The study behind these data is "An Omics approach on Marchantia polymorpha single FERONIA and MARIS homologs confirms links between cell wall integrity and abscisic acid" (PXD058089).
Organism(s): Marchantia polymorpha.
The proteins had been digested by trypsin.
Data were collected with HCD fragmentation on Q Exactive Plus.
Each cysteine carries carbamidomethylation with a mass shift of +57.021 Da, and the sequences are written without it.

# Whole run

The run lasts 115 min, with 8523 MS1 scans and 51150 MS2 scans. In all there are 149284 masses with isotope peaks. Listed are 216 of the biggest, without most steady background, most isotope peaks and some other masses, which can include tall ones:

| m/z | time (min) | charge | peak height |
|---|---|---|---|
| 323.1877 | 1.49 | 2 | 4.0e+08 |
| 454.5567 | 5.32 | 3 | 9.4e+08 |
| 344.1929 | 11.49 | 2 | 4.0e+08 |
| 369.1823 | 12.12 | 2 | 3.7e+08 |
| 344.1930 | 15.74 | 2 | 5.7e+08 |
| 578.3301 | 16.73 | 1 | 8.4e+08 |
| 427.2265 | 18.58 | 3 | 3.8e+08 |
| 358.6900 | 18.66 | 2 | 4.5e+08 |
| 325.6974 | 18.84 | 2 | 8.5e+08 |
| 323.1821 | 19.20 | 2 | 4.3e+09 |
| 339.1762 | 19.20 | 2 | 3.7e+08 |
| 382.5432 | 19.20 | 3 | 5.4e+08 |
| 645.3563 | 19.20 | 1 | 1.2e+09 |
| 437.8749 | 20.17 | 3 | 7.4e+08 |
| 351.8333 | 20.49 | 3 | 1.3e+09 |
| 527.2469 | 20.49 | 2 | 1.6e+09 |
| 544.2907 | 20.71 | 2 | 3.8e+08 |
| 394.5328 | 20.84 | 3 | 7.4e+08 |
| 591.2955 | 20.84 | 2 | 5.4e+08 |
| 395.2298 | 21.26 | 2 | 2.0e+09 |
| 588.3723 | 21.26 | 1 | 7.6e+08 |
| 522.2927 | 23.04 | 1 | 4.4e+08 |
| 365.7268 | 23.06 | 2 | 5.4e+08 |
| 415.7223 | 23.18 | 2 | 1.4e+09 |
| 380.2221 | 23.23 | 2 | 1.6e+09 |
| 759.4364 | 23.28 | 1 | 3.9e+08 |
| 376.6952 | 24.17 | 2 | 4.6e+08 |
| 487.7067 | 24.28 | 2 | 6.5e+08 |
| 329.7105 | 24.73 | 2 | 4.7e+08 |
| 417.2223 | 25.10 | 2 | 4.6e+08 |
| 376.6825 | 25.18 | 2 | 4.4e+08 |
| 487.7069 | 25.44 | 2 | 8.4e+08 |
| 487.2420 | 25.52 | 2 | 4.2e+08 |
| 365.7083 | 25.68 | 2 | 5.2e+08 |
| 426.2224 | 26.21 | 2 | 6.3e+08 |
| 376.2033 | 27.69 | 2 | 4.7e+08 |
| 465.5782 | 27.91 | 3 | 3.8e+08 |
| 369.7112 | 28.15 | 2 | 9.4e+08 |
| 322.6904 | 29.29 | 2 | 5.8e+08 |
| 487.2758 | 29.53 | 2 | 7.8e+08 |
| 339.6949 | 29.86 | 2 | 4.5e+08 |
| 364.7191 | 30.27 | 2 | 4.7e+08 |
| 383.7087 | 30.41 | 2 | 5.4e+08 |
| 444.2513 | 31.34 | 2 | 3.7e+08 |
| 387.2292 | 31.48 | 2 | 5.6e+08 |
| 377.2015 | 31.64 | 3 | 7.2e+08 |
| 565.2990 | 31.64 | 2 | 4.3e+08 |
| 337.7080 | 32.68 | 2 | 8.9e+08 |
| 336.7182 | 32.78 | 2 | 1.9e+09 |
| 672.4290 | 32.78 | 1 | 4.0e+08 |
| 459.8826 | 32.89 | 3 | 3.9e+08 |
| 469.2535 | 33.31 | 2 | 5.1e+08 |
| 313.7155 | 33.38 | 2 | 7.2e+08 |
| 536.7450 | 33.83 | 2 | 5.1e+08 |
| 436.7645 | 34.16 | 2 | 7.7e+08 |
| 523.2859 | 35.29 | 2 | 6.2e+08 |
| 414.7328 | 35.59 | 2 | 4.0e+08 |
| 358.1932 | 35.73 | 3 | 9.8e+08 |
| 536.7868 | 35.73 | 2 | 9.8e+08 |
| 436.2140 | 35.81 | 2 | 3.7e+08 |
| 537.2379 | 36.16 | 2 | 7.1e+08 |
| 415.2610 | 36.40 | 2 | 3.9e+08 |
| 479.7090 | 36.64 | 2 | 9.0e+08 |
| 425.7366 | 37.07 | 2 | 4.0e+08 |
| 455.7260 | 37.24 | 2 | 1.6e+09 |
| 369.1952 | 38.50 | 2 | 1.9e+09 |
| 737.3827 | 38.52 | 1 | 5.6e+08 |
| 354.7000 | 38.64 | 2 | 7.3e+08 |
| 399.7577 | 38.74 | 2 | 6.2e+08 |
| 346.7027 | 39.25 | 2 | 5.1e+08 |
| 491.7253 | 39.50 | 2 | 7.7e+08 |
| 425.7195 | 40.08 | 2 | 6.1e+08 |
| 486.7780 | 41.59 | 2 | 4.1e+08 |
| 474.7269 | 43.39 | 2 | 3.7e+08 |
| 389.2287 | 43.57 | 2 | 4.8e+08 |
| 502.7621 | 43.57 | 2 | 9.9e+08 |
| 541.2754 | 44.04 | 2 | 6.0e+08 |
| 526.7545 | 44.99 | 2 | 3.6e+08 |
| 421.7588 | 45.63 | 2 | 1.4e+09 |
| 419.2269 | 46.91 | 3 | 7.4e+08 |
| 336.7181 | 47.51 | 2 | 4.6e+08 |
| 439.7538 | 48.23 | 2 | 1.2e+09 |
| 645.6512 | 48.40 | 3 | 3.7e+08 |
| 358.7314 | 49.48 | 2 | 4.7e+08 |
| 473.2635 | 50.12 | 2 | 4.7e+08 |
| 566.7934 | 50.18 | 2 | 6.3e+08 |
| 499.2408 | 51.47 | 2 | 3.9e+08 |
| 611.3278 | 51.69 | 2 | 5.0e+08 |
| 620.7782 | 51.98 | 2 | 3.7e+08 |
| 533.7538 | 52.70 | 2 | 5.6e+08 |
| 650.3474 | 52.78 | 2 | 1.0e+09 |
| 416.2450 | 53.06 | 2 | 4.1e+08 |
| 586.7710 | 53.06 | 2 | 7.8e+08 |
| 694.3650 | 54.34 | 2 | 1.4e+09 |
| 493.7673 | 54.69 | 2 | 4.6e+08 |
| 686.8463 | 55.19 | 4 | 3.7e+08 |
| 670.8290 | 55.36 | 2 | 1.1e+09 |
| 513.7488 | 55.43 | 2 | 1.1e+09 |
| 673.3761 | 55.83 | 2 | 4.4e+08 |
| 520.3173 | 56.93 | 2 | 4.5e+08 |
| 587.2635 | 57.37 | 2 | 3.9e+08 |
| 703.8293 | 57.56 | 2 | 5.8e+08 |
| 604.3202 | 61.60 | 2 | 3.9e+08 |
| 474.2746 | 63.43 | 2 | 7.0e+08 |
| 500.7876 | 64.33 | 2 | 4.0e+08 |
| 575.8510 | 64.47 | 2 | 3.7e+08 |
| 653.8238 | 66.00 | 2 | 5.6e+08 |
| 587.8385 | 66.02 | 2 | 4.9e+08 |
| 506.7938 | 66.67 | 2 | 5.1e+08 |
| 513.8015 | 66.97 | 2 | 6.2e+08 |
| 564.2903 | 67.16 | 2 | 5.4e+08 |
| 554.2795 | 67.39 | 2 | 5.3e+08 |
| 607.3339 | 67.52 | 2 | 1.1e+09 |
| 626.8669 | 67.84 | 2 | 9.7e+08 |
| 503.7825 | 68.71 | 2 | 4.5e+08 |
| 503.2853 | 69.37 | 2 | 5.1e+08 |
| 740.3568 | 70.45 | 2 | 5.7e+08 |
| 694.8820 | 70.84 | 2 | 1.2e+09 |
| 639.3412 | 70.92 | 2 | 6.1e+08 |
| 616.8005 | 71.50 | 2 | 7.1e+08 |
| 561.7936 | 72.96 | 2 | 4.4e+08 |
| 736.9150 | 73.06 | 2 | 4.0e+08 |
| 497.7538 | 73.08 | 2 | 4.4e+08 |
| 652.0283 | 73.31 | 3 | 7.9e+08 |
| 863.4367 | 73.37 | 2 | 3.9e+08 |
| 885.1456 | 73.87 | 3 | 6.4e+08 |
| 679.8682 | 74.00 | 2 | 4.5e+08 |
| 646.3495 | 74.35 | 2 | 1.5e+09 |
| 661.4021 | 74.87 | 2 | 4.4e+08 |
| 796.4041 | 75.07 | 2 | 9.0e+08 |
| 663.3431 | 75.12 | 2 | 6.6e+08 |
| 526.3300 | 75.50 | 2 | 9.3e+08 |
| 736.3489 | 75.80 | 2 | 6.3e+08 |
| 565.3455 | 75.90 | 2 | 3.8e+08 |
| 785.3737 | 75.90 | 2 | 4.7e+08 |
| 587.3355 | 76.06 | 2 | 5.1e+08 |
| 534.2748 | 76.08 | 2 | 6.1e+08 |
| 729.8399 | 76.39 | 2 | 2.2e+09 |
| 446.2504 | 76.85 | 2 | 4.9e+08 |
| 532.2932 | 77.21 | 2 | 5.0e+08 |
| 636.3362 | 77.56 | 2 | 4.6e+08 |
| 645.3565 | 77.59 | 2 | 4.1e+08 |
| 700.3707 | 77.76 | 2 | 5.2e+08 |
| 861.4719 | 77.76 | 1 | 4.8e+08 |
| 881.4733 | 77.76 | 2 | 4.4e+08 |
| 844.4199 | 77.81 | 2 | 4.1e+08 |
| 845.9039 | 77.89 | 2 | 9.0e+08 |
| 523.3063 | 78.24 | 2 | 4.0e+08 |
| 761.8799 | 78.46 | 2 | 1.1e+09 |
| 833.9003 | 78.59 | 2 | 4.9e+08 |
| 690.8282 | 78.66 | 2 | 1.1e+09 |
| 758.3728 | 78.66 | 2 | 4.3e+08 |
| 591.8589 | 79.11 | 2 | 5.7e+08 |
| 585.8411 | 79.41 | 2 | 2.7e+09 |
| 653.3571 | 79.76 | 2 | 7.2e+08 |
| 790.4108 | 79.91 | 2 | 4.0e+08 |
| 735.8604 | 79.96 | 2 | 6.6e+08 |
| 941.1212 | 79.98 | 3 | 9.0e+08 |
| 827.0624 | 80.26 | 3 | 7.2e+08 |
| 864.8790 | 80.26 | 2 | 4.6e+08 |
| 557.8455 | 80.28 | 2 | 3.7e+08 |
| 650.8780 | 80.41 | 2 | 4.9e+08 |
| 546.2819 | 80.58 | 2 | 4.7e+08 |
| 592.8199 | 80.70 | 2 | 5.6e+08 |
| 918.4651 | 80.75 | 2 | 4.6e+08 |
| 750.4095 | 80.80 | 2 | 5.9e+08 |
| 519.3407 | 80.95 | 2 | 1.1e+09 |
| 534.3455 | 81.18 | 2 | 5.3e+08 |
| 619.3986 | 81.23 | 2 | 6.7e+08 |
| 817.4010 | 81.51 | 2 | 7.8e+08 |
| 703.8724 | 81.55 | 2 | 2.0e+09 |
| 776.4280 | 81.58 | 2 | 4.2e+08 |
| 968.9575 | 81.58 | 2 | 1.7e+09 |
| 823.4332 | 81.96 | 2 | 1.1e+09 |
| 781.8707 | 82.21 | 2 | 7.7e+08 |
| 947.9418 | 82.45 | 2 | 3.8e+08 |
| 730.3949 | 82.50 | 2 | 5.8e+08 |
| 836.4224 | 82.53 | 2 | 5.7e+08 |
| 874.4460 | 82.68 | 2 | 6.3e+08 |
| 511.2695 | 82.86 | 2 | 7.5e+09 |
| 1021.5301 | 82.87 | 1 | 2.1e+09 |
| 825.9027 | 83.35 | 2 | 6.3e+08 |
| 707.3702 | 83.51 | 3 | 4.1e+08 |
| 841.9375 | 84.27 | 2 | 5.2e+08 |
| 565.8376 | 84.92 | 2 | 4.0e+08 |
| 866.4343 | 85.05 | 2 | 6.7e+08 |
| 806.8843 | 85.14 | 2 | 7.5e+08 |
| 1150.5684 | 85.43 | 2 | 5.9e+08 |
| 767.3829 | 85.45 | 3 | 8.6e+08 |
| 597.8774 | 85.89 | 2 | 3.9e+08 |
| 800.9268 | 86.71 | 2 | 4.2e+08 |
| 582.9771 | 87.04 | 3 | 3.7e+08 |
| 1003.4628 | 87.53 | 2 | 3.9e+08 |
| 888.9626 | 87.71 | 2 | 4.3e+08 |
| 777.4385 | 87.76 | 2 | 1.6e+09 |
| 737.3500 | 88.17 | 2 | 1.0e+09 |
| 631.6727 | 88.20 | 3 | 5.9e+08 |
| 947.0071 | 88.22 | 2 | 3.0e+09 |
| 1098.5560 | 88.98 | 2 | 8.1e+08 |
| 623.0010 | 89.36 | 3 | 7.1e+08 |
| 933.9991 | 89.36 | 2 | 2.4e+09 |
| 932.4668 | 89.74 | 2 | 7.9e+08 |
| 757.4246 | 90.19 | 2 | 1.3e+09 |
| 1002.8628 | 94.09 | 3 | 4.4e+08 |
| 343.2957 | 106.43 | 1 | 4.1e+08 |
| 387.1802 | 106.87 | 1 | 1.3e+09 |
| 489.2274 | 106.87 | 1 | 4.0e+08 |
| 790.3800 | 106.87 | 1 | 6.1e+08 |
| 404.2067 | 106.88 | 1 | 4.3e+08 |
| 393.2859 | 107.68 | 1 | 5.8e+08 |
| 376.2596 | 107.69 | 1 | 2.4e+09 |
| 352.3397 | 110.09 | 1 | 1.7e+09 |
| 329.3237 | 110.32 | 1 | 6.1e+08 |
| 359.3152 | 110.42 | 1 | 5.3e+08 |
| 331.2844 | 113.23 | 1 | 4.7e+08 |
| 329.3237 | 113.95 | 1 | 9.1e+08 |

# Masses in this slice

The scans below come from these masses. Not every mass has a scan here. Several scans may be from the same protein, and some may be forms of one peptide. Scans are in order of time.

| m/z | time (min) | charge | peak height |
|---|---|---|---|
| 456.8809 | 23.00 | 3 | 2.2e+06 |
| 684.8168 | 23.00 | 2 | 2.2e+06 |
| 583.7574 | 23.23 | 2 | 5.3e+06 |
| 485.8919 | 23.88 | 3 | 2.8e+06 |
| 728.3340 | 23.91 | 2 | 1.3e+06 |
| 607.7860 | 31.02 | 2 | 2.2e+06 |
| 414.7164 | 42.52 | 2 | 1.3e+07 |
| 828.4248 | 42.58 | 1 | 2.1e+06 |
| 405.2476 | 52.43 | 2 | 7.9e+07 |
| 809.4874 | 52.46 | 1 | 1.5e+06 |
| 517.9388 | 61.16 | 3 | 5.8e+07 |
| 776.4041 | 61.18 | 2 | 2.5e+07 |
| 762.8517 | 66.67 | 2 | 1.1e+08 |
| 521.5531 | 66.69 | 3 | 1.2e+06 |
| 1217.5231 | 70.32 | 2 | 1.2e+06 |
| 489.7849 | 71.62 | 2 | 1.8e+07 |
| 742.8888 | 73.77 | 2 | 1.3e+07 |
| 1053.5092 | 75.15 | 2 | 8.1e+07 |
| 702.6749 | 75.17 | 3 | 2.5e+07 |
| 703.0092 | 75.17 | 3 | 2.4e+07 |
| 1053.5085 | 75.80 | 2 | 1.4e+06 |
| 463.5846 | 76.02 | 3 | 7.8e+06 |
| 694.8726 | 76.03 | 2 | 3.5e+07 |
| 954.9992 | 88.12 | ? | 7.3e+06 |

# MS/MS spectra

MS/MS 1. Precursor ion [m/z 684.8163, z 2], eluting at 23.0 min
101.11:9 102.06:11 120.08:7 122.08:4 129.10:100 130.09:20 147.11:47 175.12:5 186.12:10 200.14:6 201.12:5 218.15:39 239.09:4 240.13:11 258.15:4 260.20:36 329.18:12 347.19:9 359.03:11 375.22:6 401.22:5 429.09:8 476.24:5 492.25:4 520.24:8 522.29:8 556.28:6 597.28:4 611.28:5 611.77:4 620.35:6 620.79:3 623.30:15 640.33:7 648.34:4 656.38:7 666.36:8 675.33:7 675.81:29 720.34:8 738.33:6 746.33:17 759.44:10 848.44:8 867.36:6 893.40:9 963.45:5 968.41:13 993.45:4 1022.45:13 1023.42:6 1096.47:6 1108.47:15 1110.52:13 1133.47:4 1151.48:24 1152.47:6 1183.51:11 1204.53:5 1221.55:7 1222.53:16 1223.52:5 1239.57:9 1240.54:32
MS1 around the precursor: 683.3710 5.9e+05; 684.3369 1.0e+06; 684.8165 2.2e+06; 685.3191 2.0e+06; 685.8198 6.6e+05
Explained peaks: y1 (147.11) | y2 (218.15) | y3 (347.19) | y4 (476.24) | y5 (623.30) | y6 (738.33) | y7 (867.36) | y8 (968.41) | y9²⁺ (520.24) | y10 (1096.47) | y11 (1183.51) | y12 (1240.54) | b2 (186.12) | b5 (401.22) | b8 (746.33) | b9 (893.40) | b10 (1022.45) | b11 (1151.48) | b12 (1222.53) | b12²⁺ (611.77) | y1-H2O (129.10) | y1-NH3 (130.09) | y2-H2O (200.14) | y2-NH3 (201.12) | y3-H2O (329.18) | y12-NH3 (1223.52) | b11-H2O (1133.47) | b12-H2O (1204.53) | a1 (101.11) | prec-H2O²⁺ (675.81) | immonium E (102.06) | immonium F (120.08)
Peptide call: KGSGATEDFEEAK
Assignment confidence: confident, 99%
Not ruled out: none
Source protein: Photosynthesis system II assembly factor Ycf48/Hcf136-like domain-containing protein (AXG93_2278s1110, A0A176WI58)

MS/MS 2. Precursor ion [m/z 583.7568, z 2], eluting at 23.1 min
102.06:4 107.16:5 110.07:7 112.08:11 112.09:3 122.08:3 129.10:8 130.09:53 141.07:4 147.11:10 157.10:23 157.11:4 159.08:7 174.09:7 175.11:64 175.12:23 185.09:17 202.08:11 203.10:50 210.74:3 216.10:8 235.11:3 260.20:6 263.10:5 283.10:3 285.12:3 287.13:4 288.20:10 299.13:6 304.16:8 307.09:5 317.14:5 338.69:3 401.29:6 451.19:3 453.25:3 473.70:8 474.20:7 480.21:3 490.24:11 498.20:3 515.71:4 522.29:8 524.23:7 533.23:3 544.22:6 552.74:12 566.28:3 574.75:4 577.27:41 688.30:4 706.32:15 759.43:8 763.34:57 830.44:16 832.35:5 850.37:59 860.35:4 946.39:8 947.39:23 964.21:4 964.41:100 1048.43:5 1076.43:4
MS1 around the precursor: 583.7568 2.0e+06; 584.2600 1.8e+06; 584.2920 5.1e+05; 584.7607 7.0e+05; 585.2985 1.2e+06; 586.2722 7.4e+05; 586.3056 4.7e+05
Explained peaks: y1 (175.12) | y2 (304.16) | y3 (490.24) | y4 (577.27) | y5 (706.32) | y6 (763.34) | y7 (850.37) | y8 (964.41) | y9²⁺ (533.23) | b2 (203.10) | b3 (317.14) | y1-H2O (157.11) | y2-NH3 (287.13) | y5-H2O (688.30) | y7-H2O (832.35) | y8-H2O (946.39) | y8-NH3 (947.39) | y8-H2O²⁺ (473.70) | y8-NH3²⁺ (474.20) | y9-NH3 (1048.43) | y9-H2O²⁺ (524.23) | b2-H2O (185.09) | b3-H2O (299.13) | a2 (175.11) | prec-H2O²⁺ (574.75) | NS-CO internal (174.09) | NS internal (202.08) | TN internal (216.10) | immonium E (102.06) | immonium R-NH3 (112.09)
Peptide call: TTNSGESWER
Assignment confidence: confident, 99%
Not ruled out: none
Source protein: Photosynthesis system II assembly factor Ycf48/Hcf136-like domain-containing protein (AXG93_2278s1110, A0A176WI58)

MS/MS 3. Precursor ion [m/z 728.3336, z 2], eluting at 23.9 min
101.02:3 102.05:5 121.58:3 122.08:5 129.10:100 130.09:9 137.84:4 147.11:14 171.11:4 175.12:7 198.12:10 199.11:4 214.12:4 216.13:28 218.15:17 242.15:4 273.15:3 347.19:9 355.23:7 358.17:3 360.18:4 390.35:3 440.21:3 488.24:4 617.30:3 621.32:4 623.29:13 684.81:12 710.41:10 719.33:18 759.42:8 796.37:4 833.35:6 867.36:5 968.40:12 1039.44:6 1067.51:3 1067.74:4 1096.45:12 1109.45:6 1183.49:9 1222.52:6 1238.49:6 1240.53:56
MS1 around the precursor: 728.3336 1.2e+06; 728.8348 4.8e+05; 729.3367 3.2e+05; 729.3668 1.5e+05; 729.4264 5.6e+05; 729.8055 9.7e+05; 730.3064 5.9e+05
Relative to scan 1, the neutral mass is about 87.03 Da heavier. Shared peaks include that scan's y1, y2, y3, y5, y7, y8, y10 and y12. Shifted by that mass: scan 1's b2 to 273.15 (b3 here), b5 to 488.24 (b6 here), b8 to 833.35 (b9 here), b11 to 1238.49 (b12 here).
Explained peaks: y1 (147.11) | y2 (218.15) | y3 (347.19) | y5 (623.29) | y7 (867.36) | y8 (968.40) | y9 (1039.44) | y10 (1096.45) | y11 (1183.49) | y12 (1240.53) | y13²⁺ (684.81) | b2 (216.13) | b3 (273.15) | b4 (360.18) | b6 (488.24) | b9 (833.35) | b11 (1109.45) | b12 (1238.49) | y1-H2O (129.10) | y1-NH3 (130.09) | y12-H2O (1222.52) | b2-H2O (198.12) | b2-NH3 (199.11) | prec-H2O²⁺ (719.33) | immonium E (102.05)
Peptide call: SKGSGATEDFEEAK
Assignment confidence: confident, 99%
Not ruled out: none
Source protein: Photosynthesis system II assembly factor Ycf48/Hcf136-like domain-containing protein (AXG93_2278s1110, A0A176WI58)

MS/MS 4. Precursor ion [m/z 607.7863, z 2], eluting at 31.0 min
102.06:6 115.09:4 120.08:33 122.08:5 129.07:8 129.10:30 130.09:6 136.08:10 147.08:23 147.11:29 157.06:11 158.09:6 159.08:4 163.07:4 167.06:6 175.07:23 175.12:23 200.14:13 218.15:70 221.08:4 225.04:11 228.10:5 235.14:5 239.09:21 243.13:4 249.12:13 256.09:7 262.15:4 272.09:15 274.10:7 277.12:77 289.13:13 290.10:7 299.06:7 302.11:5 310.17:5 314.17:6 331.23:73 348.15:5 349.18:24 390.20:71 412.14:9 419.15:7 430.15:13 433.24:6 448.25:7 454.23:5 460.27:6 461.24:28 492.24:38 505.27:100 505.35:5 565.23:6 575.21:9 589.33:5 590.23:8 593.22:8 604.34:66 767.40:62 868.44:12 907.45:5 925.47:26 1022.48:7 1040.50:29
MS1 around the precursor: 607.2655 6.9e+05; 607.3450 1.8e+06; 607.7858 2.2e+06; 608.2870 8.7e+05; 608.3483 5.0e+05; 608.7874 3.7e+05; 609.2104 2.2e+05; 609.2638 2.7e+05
Explained peaks: y1 (175.12) | y2 (262.15) | y3 (349.18) | y4 (448.25) | y5 (505.27) | y6 (604.34) | y7 (767.40) | y8 (868.44) | y9 (925.47) | y10 (1040.50) | b2 (175.07) | b3 (290.10) | y1-NH3 (158.09) | y9-H2O (907.45) | y9-H2O²⁺ (454.23) | y10-H2O (1022.48) | b2-H2O (157.06) | b3-H2O (272.09) | b5-H2O (430.15) | b6-H2O (593.22) | a2 (147.08) | GT internal (159.08) | DGT-H2O internal (256.09) | DGT internal (274.10) | immonium Y (136.08)
Peptide call: SSDGTYVGVSSR
Assignment confidence: confident, 99%
Not ruled out: none
Source protein: Photosynthesis system II assembly factor Ycf48/Hcf136-like domain-containing protein (AXG93_2278s1110, A0A176WI58)

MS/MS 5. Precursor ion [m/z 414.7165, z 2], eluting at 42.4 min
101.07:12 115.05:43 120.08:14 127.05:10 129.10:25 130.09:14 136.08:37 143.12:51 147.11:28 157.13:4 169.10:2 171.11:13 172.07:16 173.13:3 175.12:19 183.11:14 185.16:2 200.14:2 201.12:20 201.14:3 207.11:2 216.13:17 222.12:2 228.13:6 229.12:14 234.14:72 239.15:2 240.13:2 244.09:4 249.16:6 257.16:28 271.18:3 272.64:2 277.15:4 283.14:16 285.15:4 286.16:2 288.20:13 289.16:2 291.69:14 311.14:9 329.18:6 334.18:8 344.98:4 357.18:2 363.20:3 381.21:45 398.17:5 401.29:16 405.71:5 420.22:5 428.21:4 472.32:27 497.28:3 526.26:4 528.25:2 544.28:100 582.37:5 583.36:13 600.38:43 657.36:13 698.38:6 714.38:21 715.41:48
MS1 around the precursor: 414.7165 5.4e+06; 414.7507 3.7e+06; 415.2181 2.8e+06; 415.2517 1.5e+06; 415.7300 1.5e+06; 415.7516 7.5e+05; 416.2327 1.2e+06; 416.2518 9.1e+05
Explained peaks: y1 (147.11) | y2 (234.14) | y3 (381.21) | y4 (544.28) | y4²⁺ (272.64) | y5 (657.36) | y5²⁺ (329.18) | y6 (714.38) | b2 (115.05) | b3 (172.07) | b4 (285.15) | y1-H2O (129.10) | y1-NH3 (130.09) | y2-H2O (216.13) | y3-H2O (363.20) | y4-H2O (526.26) | a4 (257.16) | prec-H2O²⁺ (405.71) | GL-CO internal (143.12) | GL internal (171.11) | GGL internal (228.13) | LY-CO internal (249.16) | LY internal (277.15) | YF-CO internal (283.14) | YF internal (311.14) | GLY internal (334.18) | YFS internal (398.17) | immonium F (120.08) | immonium Y (136.08)
Peptide call: GGGLYFSK
Assignment confidence: confident, 99%
Not ruled out: none
Source protein: Photosynthesis system II assembly factor Ycf48/Hcf136-like domain-containing protein (AXG93_2278s1110, A0A176WI58)
Probably co-isolated: LDQALIR, charge 2, m/z 414.75; its peaks: y1 (175.12) | b2 (229.12) | y2 (288.20) | b3 (357.18) | y3 (401.29) | b4 (428.21) | y4 (472.32) | y5 (600.38) | y6 (715.41)

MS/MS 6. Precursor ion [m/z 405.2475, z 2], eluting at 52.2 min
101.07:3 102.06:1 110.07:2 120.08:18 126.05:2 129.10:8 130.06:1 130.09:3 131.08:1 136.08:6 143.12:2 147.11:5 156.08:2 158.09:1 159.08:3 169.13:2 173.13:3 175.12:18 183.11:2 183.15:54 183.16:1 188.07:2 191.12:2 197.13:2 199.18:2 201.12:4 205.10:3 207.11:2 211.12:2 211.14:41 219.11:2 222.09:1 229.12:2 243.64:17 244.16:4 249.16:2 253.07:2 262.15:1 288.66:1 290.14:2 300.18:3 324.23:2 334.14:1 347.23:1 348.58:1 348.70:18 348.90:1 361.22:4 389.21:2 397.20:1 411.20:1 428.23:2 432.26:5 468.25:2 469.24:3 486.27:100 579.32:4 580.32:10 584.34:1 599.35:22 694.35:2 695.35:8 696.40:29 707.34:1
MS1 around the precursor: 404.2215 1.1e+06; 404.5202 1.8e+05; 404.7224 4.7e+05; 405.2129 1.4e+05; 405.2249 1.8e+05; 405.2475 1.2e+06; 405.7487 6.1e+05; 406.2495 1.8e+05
Explained peaks: y1 (175.12) | y2 (290.14) | y3 (389.21) | y4 (486.27) | y4²⁺ (243.64) | y5 (599.35) | y5²⁺ (300.18) | y6 (696.40) | y6²⁺ (348.70) | b2 (211.14) | b3 (324.23) | y1-NH3 (158.09) | y4-H2O (468.25) | y4-NH3 (469.24) | a2 (183.15) | PV-CO internal (169.13) | PV internal (197.13)
Peptide call: IPLPVDR
Assignment confidence: confident, 99%
Not ruled out: none
Source protein: Photosynthesis system II assembly factor Ycf48/Hcf136-like domain-containing protein (AXG93_2278s1110, A0A176WI58)
Probably co-isolated: LDFAVSR, charge 2, m/z 404.22; its peaks: b2 (229.12) | y2 (262.15) | y3 (361.22) | y4 (432.26) | y5 (579.32) | y6 (694.35)

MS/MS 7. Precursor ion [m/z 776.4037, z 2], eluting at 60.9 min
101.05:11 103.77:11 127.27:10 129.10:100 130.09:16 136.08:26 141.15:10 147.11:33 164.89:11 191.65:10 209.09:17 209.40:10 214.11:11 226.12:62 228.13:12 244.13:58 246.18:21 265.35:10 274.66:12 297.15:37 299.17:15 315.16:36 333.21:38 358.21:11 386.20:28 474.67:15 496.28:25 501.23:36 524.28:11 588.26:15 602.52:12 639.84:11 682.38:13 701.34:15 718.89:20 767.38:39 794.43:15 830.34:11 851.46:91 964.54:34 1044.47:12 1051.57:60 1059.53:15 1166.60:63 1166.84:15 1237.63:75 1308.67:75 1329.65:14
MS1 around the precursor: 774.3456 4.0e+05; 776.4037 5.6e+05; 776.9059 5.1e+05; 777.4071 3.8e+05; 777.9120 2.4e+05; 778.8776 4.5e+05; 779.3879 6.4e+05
Explained peaks: y1 (147.11) | y2 (246.18) | y3 (333.21) | y4 (496.28) | y7 (794.43) | y8 (851.46) | y9 (964.54) | y10 (1051.57) | y11 (1166.60) | y12 (1237.63) | y13 (1308.67) | y14²⁺ (718.89) | b2 (244.13) | b3 (315.16) | b4 (386.20) | b5 (501.23) | b6 (588.26) | b7 (701.34) | y1-H2O (129.10) | y1-NH3 (130.09) | b2-H2O (226.12) | b3-H2O (297.15) | a4 (358.21) | prec-H2O²⁺ (767.38) | NL internal (228.13) | ANL internal (299.17) | immonium Y (136.08)
Peptide call: DKAADSIGANLYSVK
Assignment confidence: confident, 99%
Not ruled out: none
Source protein: Photosynthesis system II assembly factor Ycf48/Hcf136-like domain-containing protein (AXG93_2278s1110, A0A176WI58)

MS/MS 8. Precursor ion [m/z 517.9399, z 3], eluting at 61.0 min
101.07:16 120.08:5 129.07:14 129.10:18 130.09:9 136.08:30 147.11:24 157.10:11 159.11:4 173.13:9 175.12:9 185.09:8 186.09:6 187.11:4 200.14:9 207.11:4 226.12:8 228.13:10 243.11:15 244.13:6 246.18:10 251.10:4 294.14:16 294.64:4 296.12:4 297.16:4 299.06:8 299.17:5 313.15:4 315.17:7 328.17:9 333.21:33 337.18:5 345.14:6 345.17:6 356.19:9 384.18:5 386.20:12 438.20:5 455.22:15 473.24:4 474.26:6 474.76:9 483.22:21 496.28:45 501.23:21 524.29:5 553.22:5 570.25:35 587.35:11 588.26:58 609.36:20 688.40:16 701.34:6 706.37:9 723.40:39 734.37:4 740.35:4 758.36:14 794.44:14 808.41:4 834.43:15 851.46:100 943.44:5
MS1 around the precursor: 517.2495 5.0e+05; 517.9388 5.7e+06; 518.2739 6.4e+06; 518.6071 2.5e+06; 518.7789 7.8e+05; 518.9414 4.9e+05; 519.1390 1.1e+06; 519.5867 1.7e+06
Same neutral mass as scan 7, in a different charge state and at about the same time. Recurring here: that scan's b6, b7, y1, y2, y3, y4, y7 and y8.
Explained peaks: y1 (147.11) | y2 (246.18) | y3 (333.21) | y4 (496.28) | y5 (609.36) | y6 (723.40) | y7 (794.44) | y8 (851.46) | b2 (244.13) | b3 (315.17) | b4 (386.20) | b5 (501.23) | b6 (588.26) | b7 (701.34) | b8 (758.36) | b10 (943.44) | y1-H2O (129.10) | y1-NH3 (130.09) | y6-NH3 (706.37) | y8-NH3 (834.43) | y9-NH3²⁺ (474.26) | b2-H2O (226.12) | b3-H2O (297.16) | b4-NH3²⁺ (185.09) | b5-H2O (483.22) | b6-H2O (570.25) | b8-H2O (740.35) | a5 (473.24) | GA-CO internal (101.07) | GA internal (129.07) | SV-CO internal (159.11) | AN internal (186.09) | SV internal (187.11) | KA internal (200.14) | NL internal (228.13) | GAN internal (243.11) | YS internal (251.10) | ANL internal (299.17) | IGAN internal (356.19) | immonium Y (136.08)
Peptide call: DKAADSIGANLYSVK
Assignment confidence: confident, 99%
Not ruled out: none
Source protein: Photosynthesis system II assembly factor Ycf48/Hcf136-like domain-containing protein (AXG93_2278s1110, A0A176WI58)

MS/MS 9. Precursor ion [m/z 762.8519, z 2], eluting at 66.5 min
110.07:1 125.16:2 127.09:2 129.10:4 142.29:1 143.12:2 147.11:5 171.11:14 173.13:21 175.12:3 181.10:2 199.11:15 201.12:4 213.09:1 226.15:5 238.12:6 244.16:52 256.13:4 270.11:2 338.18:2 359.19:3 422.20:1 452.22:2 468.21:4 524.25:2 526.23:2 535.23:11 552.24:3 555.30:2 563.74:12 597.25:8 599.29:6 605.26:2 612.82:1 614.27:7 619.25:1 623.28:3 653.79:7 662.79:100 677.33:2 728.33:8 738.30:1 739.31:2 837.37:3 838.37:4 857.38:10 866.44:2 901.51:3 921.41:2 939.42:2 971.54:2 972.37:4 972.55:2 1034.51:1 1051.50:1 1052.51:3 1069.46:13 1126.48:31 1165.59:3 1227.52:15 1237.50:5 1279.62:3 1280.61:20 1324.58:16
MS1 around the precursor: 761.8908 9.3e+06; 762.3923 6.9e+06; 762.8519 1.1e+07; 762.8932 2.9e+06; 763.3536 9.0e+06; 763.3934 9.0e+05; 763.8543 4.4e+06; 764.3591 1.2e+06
Explained peaks: y1 (175.12) | y2 (338.18) | y3 (452.22) | y4 (599.29) | y5 (728.33) | y6 (857.38) | y8 (1069.46) | y8²⁺ (535.23) | y9 (1126.48) | y9²⁺ (563.74) | y10 (1227.52) | y10²⁺ (614.27) | y11 (1324.58) | y11²⁺ (662.79) | b2 (201.12) | y8-H2O²⁺ (526.23) | y10-H2O²⁺ (605.26) | y11-H2O²⁺ (653.79) | a2 (173.13) | PT-H2O internal (181.10) | PT internal (199.11) | PD internal (213.09) | PTG-H2O internal (238.12) | PTG internal (256.13) | GPD internal (270.11) | PTGPD internal (468.21) | PTGPDE internal (597.25)
Peptide call: SIPTGPDEEFNYR
Assignment confidence: confident, 99%
Not ruled out: none
Source protein: Photosynthesis system II assembly factor Ycf48/Hcf136-like domain-containing protein (AXG93_2278s1110, A0A176WI58)
Probably co-isolated: GLEDHADVTLIDPK, charge 2, m/z 761.89; its peaks: y1 (147.11) | b2 (171.11) | y2 (244.16) | y3 (359.19) | b5 (552.24) | b6 (623.28) | b7 (738.30) | b8 (837.37) | y9 (971.54) | b10 (1051.50) | b12 (1279.62)

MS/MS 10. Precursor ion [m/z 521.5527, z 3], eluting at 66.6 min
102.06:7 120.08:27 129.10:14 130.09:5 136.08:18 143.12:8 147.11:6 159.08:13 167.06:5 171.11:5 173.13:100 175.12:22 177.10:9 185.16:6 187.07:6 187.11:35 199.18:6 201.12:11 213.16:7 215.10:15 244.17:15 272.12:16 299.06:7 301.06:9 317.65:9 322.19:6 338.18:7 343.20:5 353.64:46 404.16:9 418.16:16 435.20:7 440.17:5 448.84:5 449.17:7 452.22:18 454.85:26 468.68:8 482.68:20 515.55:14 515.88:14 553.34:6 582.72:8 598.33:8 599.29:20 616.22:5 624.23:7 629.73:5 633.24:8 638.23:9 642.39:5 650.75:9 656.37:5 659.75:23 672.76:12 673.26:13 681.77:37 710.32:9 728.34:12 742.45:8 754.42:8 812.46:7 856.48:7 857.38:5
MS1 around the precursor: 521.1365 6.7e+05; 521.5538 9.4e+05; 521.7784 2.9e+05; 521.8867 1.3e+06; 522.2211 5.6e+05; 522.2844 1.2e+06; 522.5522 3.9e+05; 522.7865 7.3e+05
Relative to scan 9, the neutral mass is about 37.95 Da heavier. Recurring here: that scan's b2, y1, y2, y3, y4, y5 and y6. Shifted by that mass, divided by the ion's charge: that scan's y9²⁺ to 582.72, y10²⁺ to 633.24, y11²⁺ to 681.77.
Explained peaks: y1 (175.12) | y2 (338.18) | y3 (452.22) | y4 (599.29) | y5 (728.34) | y6 (857.38) | y9²⁺ (582.72) | y10²⁺ (633.24) | y11²⁺ (681.77) | y11³⁺ (454.85) | b2 (201.12) | y3-NH3 (435.20) | y5-H2O (710.32) | y10-H2O²⁺ (624.23) | y11-H2O²⁺ (672.76) | y11-NH3²⁺ (673.26) | a2 (173.13) | prec-H2O³⁺ (515.55) | prec-NH3³⁺ (515.88) | TG internal (159.08) | immonium E (102.06) | immonium F (120.08) | immonium Y (136.08)
Peptide call: SIPTGPDEEFNYR plus a calcium ion in place of two protons (+37.947 Da), site not determined
Assignment confidence: probable, 90%
Not ruled out: none
Source protein: Photosynthesis system II assembly factor Ycf48/Hcf136-like domain-containing protein (AXG93_2278s1110, A0A176WI58)

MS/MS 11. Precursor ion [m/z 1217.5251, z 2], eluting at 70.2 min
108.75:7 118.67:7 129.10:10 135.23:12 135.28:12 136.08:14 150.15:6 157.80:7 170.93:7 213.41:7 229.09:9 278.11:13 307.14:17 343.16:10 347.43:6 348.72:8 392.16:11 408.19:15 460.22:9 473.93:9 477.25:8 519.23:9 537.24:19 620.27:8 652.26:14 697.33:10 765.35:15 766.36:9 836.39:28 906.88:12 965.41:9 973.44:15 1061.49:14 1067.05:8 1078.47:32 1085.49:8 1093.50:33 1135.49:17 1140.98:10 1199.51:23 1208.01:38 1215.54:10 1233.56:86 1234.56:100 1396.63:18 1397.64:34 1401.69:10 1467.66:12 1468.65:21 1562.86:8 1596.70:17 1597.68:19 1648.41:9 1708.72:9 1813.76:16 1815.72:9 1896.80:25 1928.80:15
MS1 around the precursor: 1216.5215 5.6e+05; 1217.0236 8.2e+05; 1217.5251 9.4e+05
Explained peaks: no assignments
Peptide call: no peptide assigned

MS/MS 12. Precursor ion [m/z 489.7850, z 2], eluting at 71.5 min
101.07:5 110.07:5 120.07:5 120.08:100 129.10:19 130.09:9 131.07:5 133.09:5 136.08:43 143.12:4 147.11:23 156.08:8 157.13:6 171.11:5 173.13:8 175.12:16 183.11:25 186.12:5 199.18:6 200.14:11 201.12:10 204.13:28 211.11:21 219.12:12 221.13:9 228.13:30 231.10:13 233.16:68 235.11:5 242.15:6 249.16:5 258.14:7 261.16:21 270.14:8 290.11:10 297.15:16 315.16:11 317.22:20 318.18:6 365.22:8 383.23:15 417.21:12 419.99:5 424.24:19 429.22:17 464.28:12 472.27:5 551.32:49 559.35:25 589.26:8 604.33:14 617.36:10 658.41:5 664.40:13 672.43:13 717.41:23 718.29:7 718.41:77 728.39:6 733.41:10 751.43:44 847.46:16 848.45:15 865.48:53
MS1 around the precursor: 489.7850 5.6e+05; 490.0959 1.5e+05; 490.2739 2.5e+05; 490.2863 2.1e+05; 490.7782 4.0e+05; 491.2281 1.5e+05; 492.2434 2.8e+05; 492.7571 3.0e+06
Explained peaks: y1 (147.11) | y2 (204.13) | y3 (317.22) | y4 (464.28) | y5 (551.32) | y6 (664.40) | y7 (751.43) | y8 (865.48) | b2 (228.13) | b3 (315.16) | y1-H2O (129.10) | y1-NH3 (130.09) | y2-H2O (186.12) | y7-H2O (733.41) | y8-H2O (847.46) | y8-NH3 (848.45) | y8-H2O²⁺ (424.24) | b2-NH3 (211.11) | b3-H2O (297.15) | a2 (200.14) | LG-CO internal (143.12) | LG internal (171.11) | SI-CO internal (173.13) | SI-H2O internal (183.11) | SI internal (201.12) | FL-CO internal (233.16) | SF internal (235.11) | FL internal (261.16) | FLG internal (318.18) | immonium F (120.08)
Peptide call: LNSISFLGK
Assignment confidence: confident, 99%
Not ruled out: none
Source protein: Photosynthesis system II assembly factor Ycf48/Hcf136-like domain-containing protein (AXG93_2278s1110, A0A176WI58)

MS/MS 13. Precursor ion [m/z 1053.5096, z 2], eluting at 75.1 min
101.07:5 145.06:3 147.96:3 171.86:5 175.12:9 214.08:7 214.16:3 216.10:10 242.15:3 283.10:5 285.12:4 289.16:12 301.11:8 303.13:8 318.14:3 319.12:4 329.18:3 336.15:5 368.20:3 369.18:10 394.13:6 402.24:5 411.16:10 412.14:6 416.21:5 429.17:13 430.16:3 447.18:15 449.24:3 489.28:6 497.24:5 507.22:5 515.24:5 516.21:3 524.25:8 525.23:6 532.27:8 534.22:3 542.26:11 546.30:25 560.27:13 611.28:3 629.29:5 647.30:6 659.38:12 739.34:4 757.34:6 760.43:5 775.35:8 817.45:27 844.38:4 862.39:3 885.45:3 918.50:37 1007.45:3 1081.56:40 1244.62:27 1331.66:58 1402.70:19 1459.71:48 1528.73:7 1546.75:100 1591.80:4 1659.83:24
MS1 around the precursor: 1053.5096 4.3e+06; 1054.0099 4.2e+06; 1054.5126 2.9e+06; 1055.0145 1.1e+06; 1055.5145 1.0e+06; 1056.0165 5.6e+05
Explained peaks: y1 (175.12) | y2 (289.16) | y3 (402.24) | y4 (489.28) | y5 (546.30) | y6 (659.38) | y7 (760.43) | y8 (817.45) | y9 (918.50) | y10 (1081.56) | y11 (1244.62) | y12 (1331.66) | y13 (1402.70) | y14 (1459.71) | y15 (1546.75) | y16 (1659.83) | b2 (145.06) | b4 (319.12) | b5 (447.18) | b6 (560.27) | b7 (647.30) | b9 (775.35) | b10 (862.39) | y15-H2O (1528.73) | y17-H2O²⁺ (885.45) | b3-H2O (214.08) | b4-H2O (301.11) | b5-H2O (429.17) | b5-NH3 (430.16) | b6-H2O (542.26) | b7-H2O (629.29) | b9-H2O (757.34) | b10-H2O (844.38) | b11-H2O (1007.45) | a6 (532.27) | QI-CO internal (214.16) | SQ internal (216.10) | QI internal (242.15) | SSQ-H2O internal (285.12) | SSQ internal (303.13) | SQI internal (329.18) | SSQI internal (416.21) | immonium Q (101.07)
Peptide call: GSSSQISGASYYTGTLGSINR
Assignment confidence: confident, 99%
Not ruled out: none
Source protein: Photosynthesis system II assembly factor Ycf48/Hcf136-like domain-containing protein (AXG93_2278s1110, A0A176WI58)

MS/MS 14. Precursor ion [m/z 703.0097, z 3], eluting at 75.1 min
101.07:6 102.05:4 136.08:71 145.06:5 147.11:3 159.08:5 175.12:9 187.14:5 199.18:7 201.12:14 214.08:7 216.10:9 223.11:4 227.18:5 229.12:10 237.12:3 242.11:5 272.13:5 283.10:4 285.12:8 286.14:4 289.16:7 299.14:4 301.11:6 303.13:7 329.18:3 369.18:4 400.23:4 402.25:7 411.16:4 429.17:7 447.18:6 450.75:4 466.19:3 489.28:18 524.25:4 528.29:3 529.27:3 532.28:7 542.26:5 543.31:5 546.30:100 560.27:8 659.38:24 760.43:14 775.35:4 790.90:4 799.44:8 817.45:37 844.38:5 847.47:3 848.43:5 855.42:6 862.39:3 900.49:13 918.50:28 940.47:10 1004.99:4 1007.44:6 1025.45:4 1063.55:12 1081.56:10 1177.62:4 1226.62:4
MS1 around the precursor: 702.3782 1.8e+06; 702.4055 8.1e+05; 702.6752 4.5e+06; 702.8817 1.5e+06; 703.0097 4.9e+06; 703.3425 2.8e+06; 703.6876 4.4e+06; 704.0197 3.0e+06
Explained peaks: y1 (175.12) | y2 (289.16) | y3 (402.25) | y4 (489.28) | y5 (546.30) | y6 (659.38) | y7 (760.43) | y8 (817.45) | y9 (918.50) | y10 (1081.56) | b2 (145.06) | b5 (447.18) | b6 (560.27) | b10 (862.39) | b11 (1025.45) | y2-NH3 (272.13) | y5-H2O (528.29) | y5-NH3 (529.27) | y8-H2O (799.44) | y8-H2O²⁺ (400.23) | y9-H2O (900.49) | y9-H2O²⁺ (450.75) | y10-H2O (1063.55) | y10-H2O²⁺ (532.28) | y11-H2O (1226.62) | b3-H2O (214.08) | b4-H2O (301.11) | b5-H2O (429.17) | b6-H2O (542.26) | b10-H2O (844.38) | b11-H2O (1007.44) | AS internal (159.08) | IS internal (201.12) | SQ internal (216.10) | SSQ-H2O internal (285.12) | SSQ internal (303.13) | SQI internal (329.18) | immonium Q (101.07) | immonium Y (136.08)
Peptide call: GSSSQISGASYYTGTLGSINR picked at isotope +1
Assignment confidence: confident, 99%
Not ruled out: none
Source protein: Photosynthesis system II assembly factor Ycf48/Hcf136-like domain-containing protein (AXG93_2278s1110, A0A176WI58)

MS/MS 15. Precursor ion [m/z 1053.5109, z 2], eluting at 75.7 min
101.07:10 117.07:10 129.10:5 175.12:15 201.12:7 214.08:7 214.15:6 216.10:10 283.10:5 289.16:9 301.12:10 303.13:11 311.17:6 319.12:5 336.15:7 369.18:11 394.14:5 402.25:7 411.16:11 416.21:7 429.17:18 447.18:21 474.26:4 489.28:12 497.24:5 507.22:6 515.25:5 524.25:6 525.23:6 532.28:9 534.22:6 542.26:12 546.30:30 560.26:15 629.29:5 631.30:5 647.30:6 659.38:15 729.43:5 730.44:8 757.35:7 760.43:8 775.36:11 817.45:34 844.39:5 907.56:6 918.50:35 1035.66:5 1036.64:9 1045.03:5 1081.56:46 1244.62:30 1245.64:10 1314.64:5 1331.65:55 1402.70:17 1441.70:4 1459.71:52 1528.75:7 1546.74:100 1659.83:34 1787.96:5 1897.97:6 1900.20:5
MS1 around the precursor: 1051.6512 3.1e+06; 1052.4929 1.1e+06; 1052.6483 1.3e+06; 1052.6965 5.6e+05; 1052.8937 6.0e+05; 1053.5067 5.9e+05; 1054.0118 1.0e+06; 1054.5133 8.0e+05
The same precursor as scan 13. Recurring here: that scan's y9, y10, y11, y12, y13, y14, y15 and y16.
Explained peaks: y1 (175.12) | y2 (289.16) | y3 (402.25) | y4 (489.28) | y5 (546.30) | y6 (659.38) | y7 (760.43) | y8 (817.45) | y9 (918.50) | y10 (1081.56) | y11 (1244.62) | y12 (1331.65) | y13 (1402.70) | y14 (1459.71) | y15 (1546.74) | y16 (1659.83) | b4 (319.12) | b5 (447.18) | b6 (560.26) | b7 (647.30) | b9 (775.36) | y10-H2O²⁺ (532.28) | y12-NH3 (1314.64) | y14-H2O (1441.70) | y15-H2O (1528.75) | b3-H2O (214.08) | b4-H2O (301.12) | b5-H2O (429.17) | b6-H2O (542.26) | b7-H2O (629.29) | b9-H2O (757.35) | b10-H2O (844.39) | IS internal (201.12) | SQ internal (216.10) | SSQ internal (303.13) | SSQI internal (416.21) | immonium Q (101.07)
Peptide call: GSSSQISGASYYTGTLGSINR
Assignment confidence: confident, 99%
Not ruled out: none
Source protein: Photosynthesis system II assembly factor Ycf48/Hcf136-like domain-containing protein (AXG93_2278s1110, A0A176WI58)

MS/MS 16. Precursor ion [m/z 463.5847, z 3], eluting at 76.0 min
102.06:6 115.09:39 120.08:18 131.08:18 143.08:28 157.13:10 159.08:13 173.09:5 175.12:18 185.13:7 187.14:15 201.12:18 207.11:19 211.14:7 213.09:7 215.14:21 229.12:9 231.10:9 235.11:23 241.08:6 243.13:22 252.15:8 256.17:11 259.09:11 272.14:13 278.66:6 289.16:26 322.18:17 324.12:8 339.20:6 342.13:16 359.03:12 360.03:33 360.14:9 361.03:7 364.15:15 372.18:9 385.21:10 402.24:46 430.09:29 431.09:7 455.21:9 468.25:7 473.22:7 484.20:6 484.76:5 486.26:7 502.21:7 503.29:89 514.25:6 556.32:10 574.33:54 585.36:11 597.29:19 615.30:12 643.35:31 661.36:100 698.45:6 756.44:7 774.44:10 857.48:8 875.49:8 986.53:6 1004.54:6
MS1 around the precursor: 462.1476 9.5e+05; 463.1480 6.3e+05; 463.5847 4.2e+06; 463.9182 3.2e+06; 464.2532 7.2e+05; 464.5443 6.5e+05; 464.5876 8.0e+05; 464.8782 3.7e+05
Explained peaks: y1 (175.12) | y2 (289.16) | y3 (402.24) | y4 (503.29) | y4²⁺ (252.15) | y5 (574.33) | y6 (661.36) | y7 (774.44) | y8 (875.49) | y9 (1004.54) | b2 (143.08) | b3 (256.17) | b4 (385.21) | b5 (514.25) | b6 (615.30) | y2-NH3 (272.14) | y5-H2O (556.32) | y5-H2O²⁺ (278.66) | y6-H2O (643.35) | y6-H2O²⁺ (322.18) | y7-H2O (756.44) | y8-H2O (857.48) | y9-H2O (986.53) | b6-H2O (597.29) | a2 (115.09) | a5 (486.26) | SA-CO internal (131.08) | AI-CO internal (157.13) | SA internal (159.08) | AT internal (173.09) | AI internal (185.13) | TL-CO internal (187.14) | LS internal (201.12) | ET-H2O internal (213.09) | TL internal (215.14) | ET internal (231.10) | EE-H2O internal (241.08) | IE internal (243.13) | EE internal (259.09) | EET-H2O internal (342.13) | EET internal (360.14) | IEE internal (372.18) | IEET internal (473.22) | immonium E (102.06)
Peptide call: AAIEETLSATLNR
Assignment confidence: confident, 99%
Not ruled out: none
Source protein: Photosynthesis system II assembly factor Ycf48/Hcf136-like domain-containing protein (AXG93_2278s1110, A0A176WI58)

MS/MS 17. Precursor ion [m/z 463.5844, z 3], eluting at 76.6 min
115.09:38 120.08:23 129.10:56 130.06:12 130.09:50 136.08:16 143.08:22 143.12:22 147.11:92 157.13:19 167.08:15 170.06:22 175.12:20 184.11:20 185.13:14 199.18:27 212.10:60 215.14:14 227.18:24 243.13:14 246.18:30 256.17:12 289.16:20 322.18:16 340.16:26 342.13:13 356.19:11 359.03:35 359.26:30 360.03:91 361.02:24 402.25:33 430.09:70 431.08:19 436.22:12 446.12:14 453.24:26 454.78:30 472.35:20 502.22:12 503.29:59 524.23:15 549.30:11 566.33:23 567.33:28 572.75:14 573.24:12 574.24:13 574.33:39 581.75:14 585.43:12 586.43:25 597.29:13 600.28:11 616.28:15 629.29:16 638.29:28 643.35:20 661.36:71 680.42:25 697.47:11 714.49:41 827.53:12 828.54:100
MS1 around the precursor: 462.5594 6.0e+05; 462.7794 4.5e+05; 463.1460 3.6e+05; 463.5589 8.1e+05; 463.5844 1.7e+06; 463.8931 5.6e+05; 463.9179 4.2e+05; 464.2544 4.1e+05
The same precursor as scan 16. Recurring here: scan 16's b2, b3, y1, y2, y3, y4, y5 and y6.
Explained peaks: y1 (175.12) | y2 (289.16) | y3 (402.25) | y4 (503.29) | y5 (574.33) | y6 (661.36) | b2 (143.08) | b3 (256.17) | y6-H2O (643.35) | y6-H2O²⁺ (322.18) | b6-H2O (597.29) | a2 (115.09)
Peptide call: AAIEETLSATLNR
Assignment confidence: confident, 99%
Not ruled out: none
Source protein: Photosynthesis system II assembly factor Ycf48/Hcf136-like domain-containing protein (AXG93_2278s1110, A0A176WI58)

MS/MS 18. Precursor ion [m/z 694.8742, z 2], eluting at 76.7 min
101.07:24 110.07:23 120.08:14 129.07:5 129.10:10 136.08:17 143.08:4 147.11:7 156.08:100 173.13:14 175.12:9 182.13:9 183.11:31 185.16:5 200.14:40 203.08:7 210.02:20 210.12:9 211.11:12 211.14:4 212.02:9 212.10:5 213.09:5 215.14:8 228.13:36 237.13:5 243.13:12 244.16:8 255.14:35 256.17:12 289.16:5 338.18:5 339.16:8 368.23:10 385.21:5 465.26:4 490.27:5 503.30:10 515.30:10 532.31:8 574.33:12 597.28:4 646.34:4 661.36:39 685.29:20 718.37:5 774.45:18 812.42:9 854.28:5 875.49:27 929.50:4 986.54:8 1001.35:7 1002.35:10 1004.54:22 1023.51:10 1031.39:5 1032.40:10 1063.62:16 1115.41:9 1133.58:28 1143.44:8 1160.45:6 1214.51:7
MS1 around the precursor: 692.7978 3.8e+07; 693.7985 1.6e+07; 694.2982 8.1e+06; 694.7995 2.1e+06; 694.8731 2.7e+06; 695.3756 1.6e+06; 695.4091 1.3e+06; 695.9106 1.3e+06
Same neutral mass as scan 16, in a different charge state. Recurring here: scan 16's y1, y2, y4, y5, y6, y7, y8 and y9.
Explained peaks: y1 (175.12) | y2 (289.16) | y4 (503.30) | y5 (574.33) | y6 (661.36) | y7 (774.45) | y8 (875.49) | y9 (1004.54) | y10 (1133.58) | b2 (143.08) | b3 (256.17) | b4 (385.21) | b6-H2O (597.28)
Peptide call: AAIEETLSATLNR
Assignment confidence: confident, 99%
Not ruled out: none
Source protein: Photosynthesis system II assembly factor Ycf48/Hcf136-like domain-containing protein (AXG93_2278s1110, A0A176WI58)

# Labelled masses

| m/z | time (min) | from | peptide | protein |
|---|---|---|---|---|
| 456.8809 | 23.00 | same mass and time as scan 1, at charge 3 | KGSGATEDFEEAK | Photosynthesis system II assembly factor Ycf48/Hcf136-like domain-containing protein (A0A176WI58) |
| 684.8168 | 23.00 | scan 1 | KGSGATEDFEEAK | Photosynthesis system II assembly factor Ycf48/Hcf136-like domain-containing protein (A0A176WI58) |
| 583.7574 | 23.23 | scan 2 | TTNSGESWER | Photosynthesis system II assembly factor Ycf48/Hcf136-like domain-containing protein (A0A176WI58) |
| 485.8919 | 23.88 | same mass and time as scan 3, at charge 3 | SKGSGATEDFEEAK | Photosynthesis system II assembly factor Ycf48/Hcf136-like domain-containing protein (A0A176WI58) |
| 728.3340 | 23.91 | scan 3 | SKGSGATEDFEEAK | Photosynthesis system II assembly factor Ycf48/Hcf136-like domain-containing protein (A0A176WI58) |
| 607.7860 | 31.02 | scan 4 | SSDGTYVGVSSR | Photosynthesis system II assembly factor Ycf48/Hcf136-like domain-containing protein (A0A176WI58) |
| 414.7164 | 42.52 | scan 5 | GGGLYFSK | Photosynthesis system II assembly factor Ycf48/Hcf136-like domain-containing protein (A0A176WI58) |
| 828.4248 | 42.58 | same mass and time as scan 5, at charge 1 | GGGLYFSK | Photosynthesis system II assembly factor Ycf48/Hcf136-like domain-containing protein (A0A176WI58) |
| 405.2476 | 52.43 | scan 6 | IPLPVDR | Photosynthesis system II assembly factor Ycf48/Hcf136-like domain-containing protein (A0A176WI58) |
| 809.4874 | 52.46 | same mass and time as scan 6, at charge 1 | IPLPVDR | Photosynthesis system II assembly factor Ycf48/Hcf136-like domain-containing protein (A0A176WI58) |
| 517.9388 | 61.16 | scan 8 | DKAADSIGANLYSVK | Photosynthesis system II assembly factor Ycf48/Hcf136-like domain-containing protein (A0A176WI58) |
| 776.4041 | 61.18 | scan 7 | DKAADSIGANLYSVK | Photosynthesis system II assembly factor Ycf48/Hcf136-like domain-containing protein (A0A176WI58) |
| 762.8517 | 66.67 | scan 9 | SIPTGPDEEFNYR | Photosynthesis system II assembly factor Ycf48/Hcf136-like domain-containing protein (A0A176WI58) |
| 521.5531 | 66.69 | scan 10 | SIPTGPDEEFNYR plus a calcium ion in place of two protons (+37.947 Da), site not determined | Photosynthesis system II assembly factor Ycf48/Hcf136-like domain-containing protein (A0A176WI58) |
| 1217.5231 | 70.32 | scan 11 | not assigned | - |
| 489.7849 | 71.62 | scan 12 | LNSISFLGK | Photosynthesis system II assembly factor Ycf48/Hcf136-like domain-containing protein (A0A176WI58) |
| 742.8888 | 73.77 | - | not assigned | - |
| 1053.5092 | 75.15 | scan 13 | GSSSQISGASYYTGTLGSINR | Photosynthesis system II assembly factor Ycf48/Hcf136-like domain-containing protein (A0A176WI58) |
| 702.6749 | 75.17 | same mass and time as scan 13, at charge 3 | GSSSQISGASYYTGTLGSINR | Photosynthesis system II assembly factor Ycf48/Hcf136-like domain-containing protein (A0A176WI58) |
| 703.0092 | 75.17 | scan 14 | GSSSQISGASYYTGTLGSINR picked at isotope +1 | Photosynthesis system II assembly factor Ycf48/Hcf136-like domain-containing protein (A0A176WI58) |
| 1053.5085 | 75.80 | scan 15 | GSSSQISGASYYTGTLGSINR | Photosynthesis system II assembly factor Ycf48/Hcf136-like domain-containing protein (A0A176WI58) |
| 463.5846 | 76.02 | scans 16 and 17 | AAIEETLSATLNR | Photosynthesis system II assembly factor Ycf48/Hcf136-like domain-containing protein (A0A176WI58) |
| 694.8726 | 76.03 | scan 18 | AAIEETLSATLNR | Photosynthesis system II assembly factor Ycf48/Hcf136-like domain-containing protein (A0A176WI58) |
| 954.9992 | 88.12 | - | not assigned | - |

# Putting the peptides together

- Scans 1, 2, 3, 4, 5, 6, 7, 8, 9, 10, 12, 13, 14, 15, 16, 17 and 18: 11 peptides of Photosynthesis system II assembly factor Ycf48/Hcf136-like domain-containing protein (AXG93_2278s1110, A0A176WI58). These scans cover residues 121-127, 167-188, 202-211, 254-299, 341-360 and 401-415 of its 436 residues.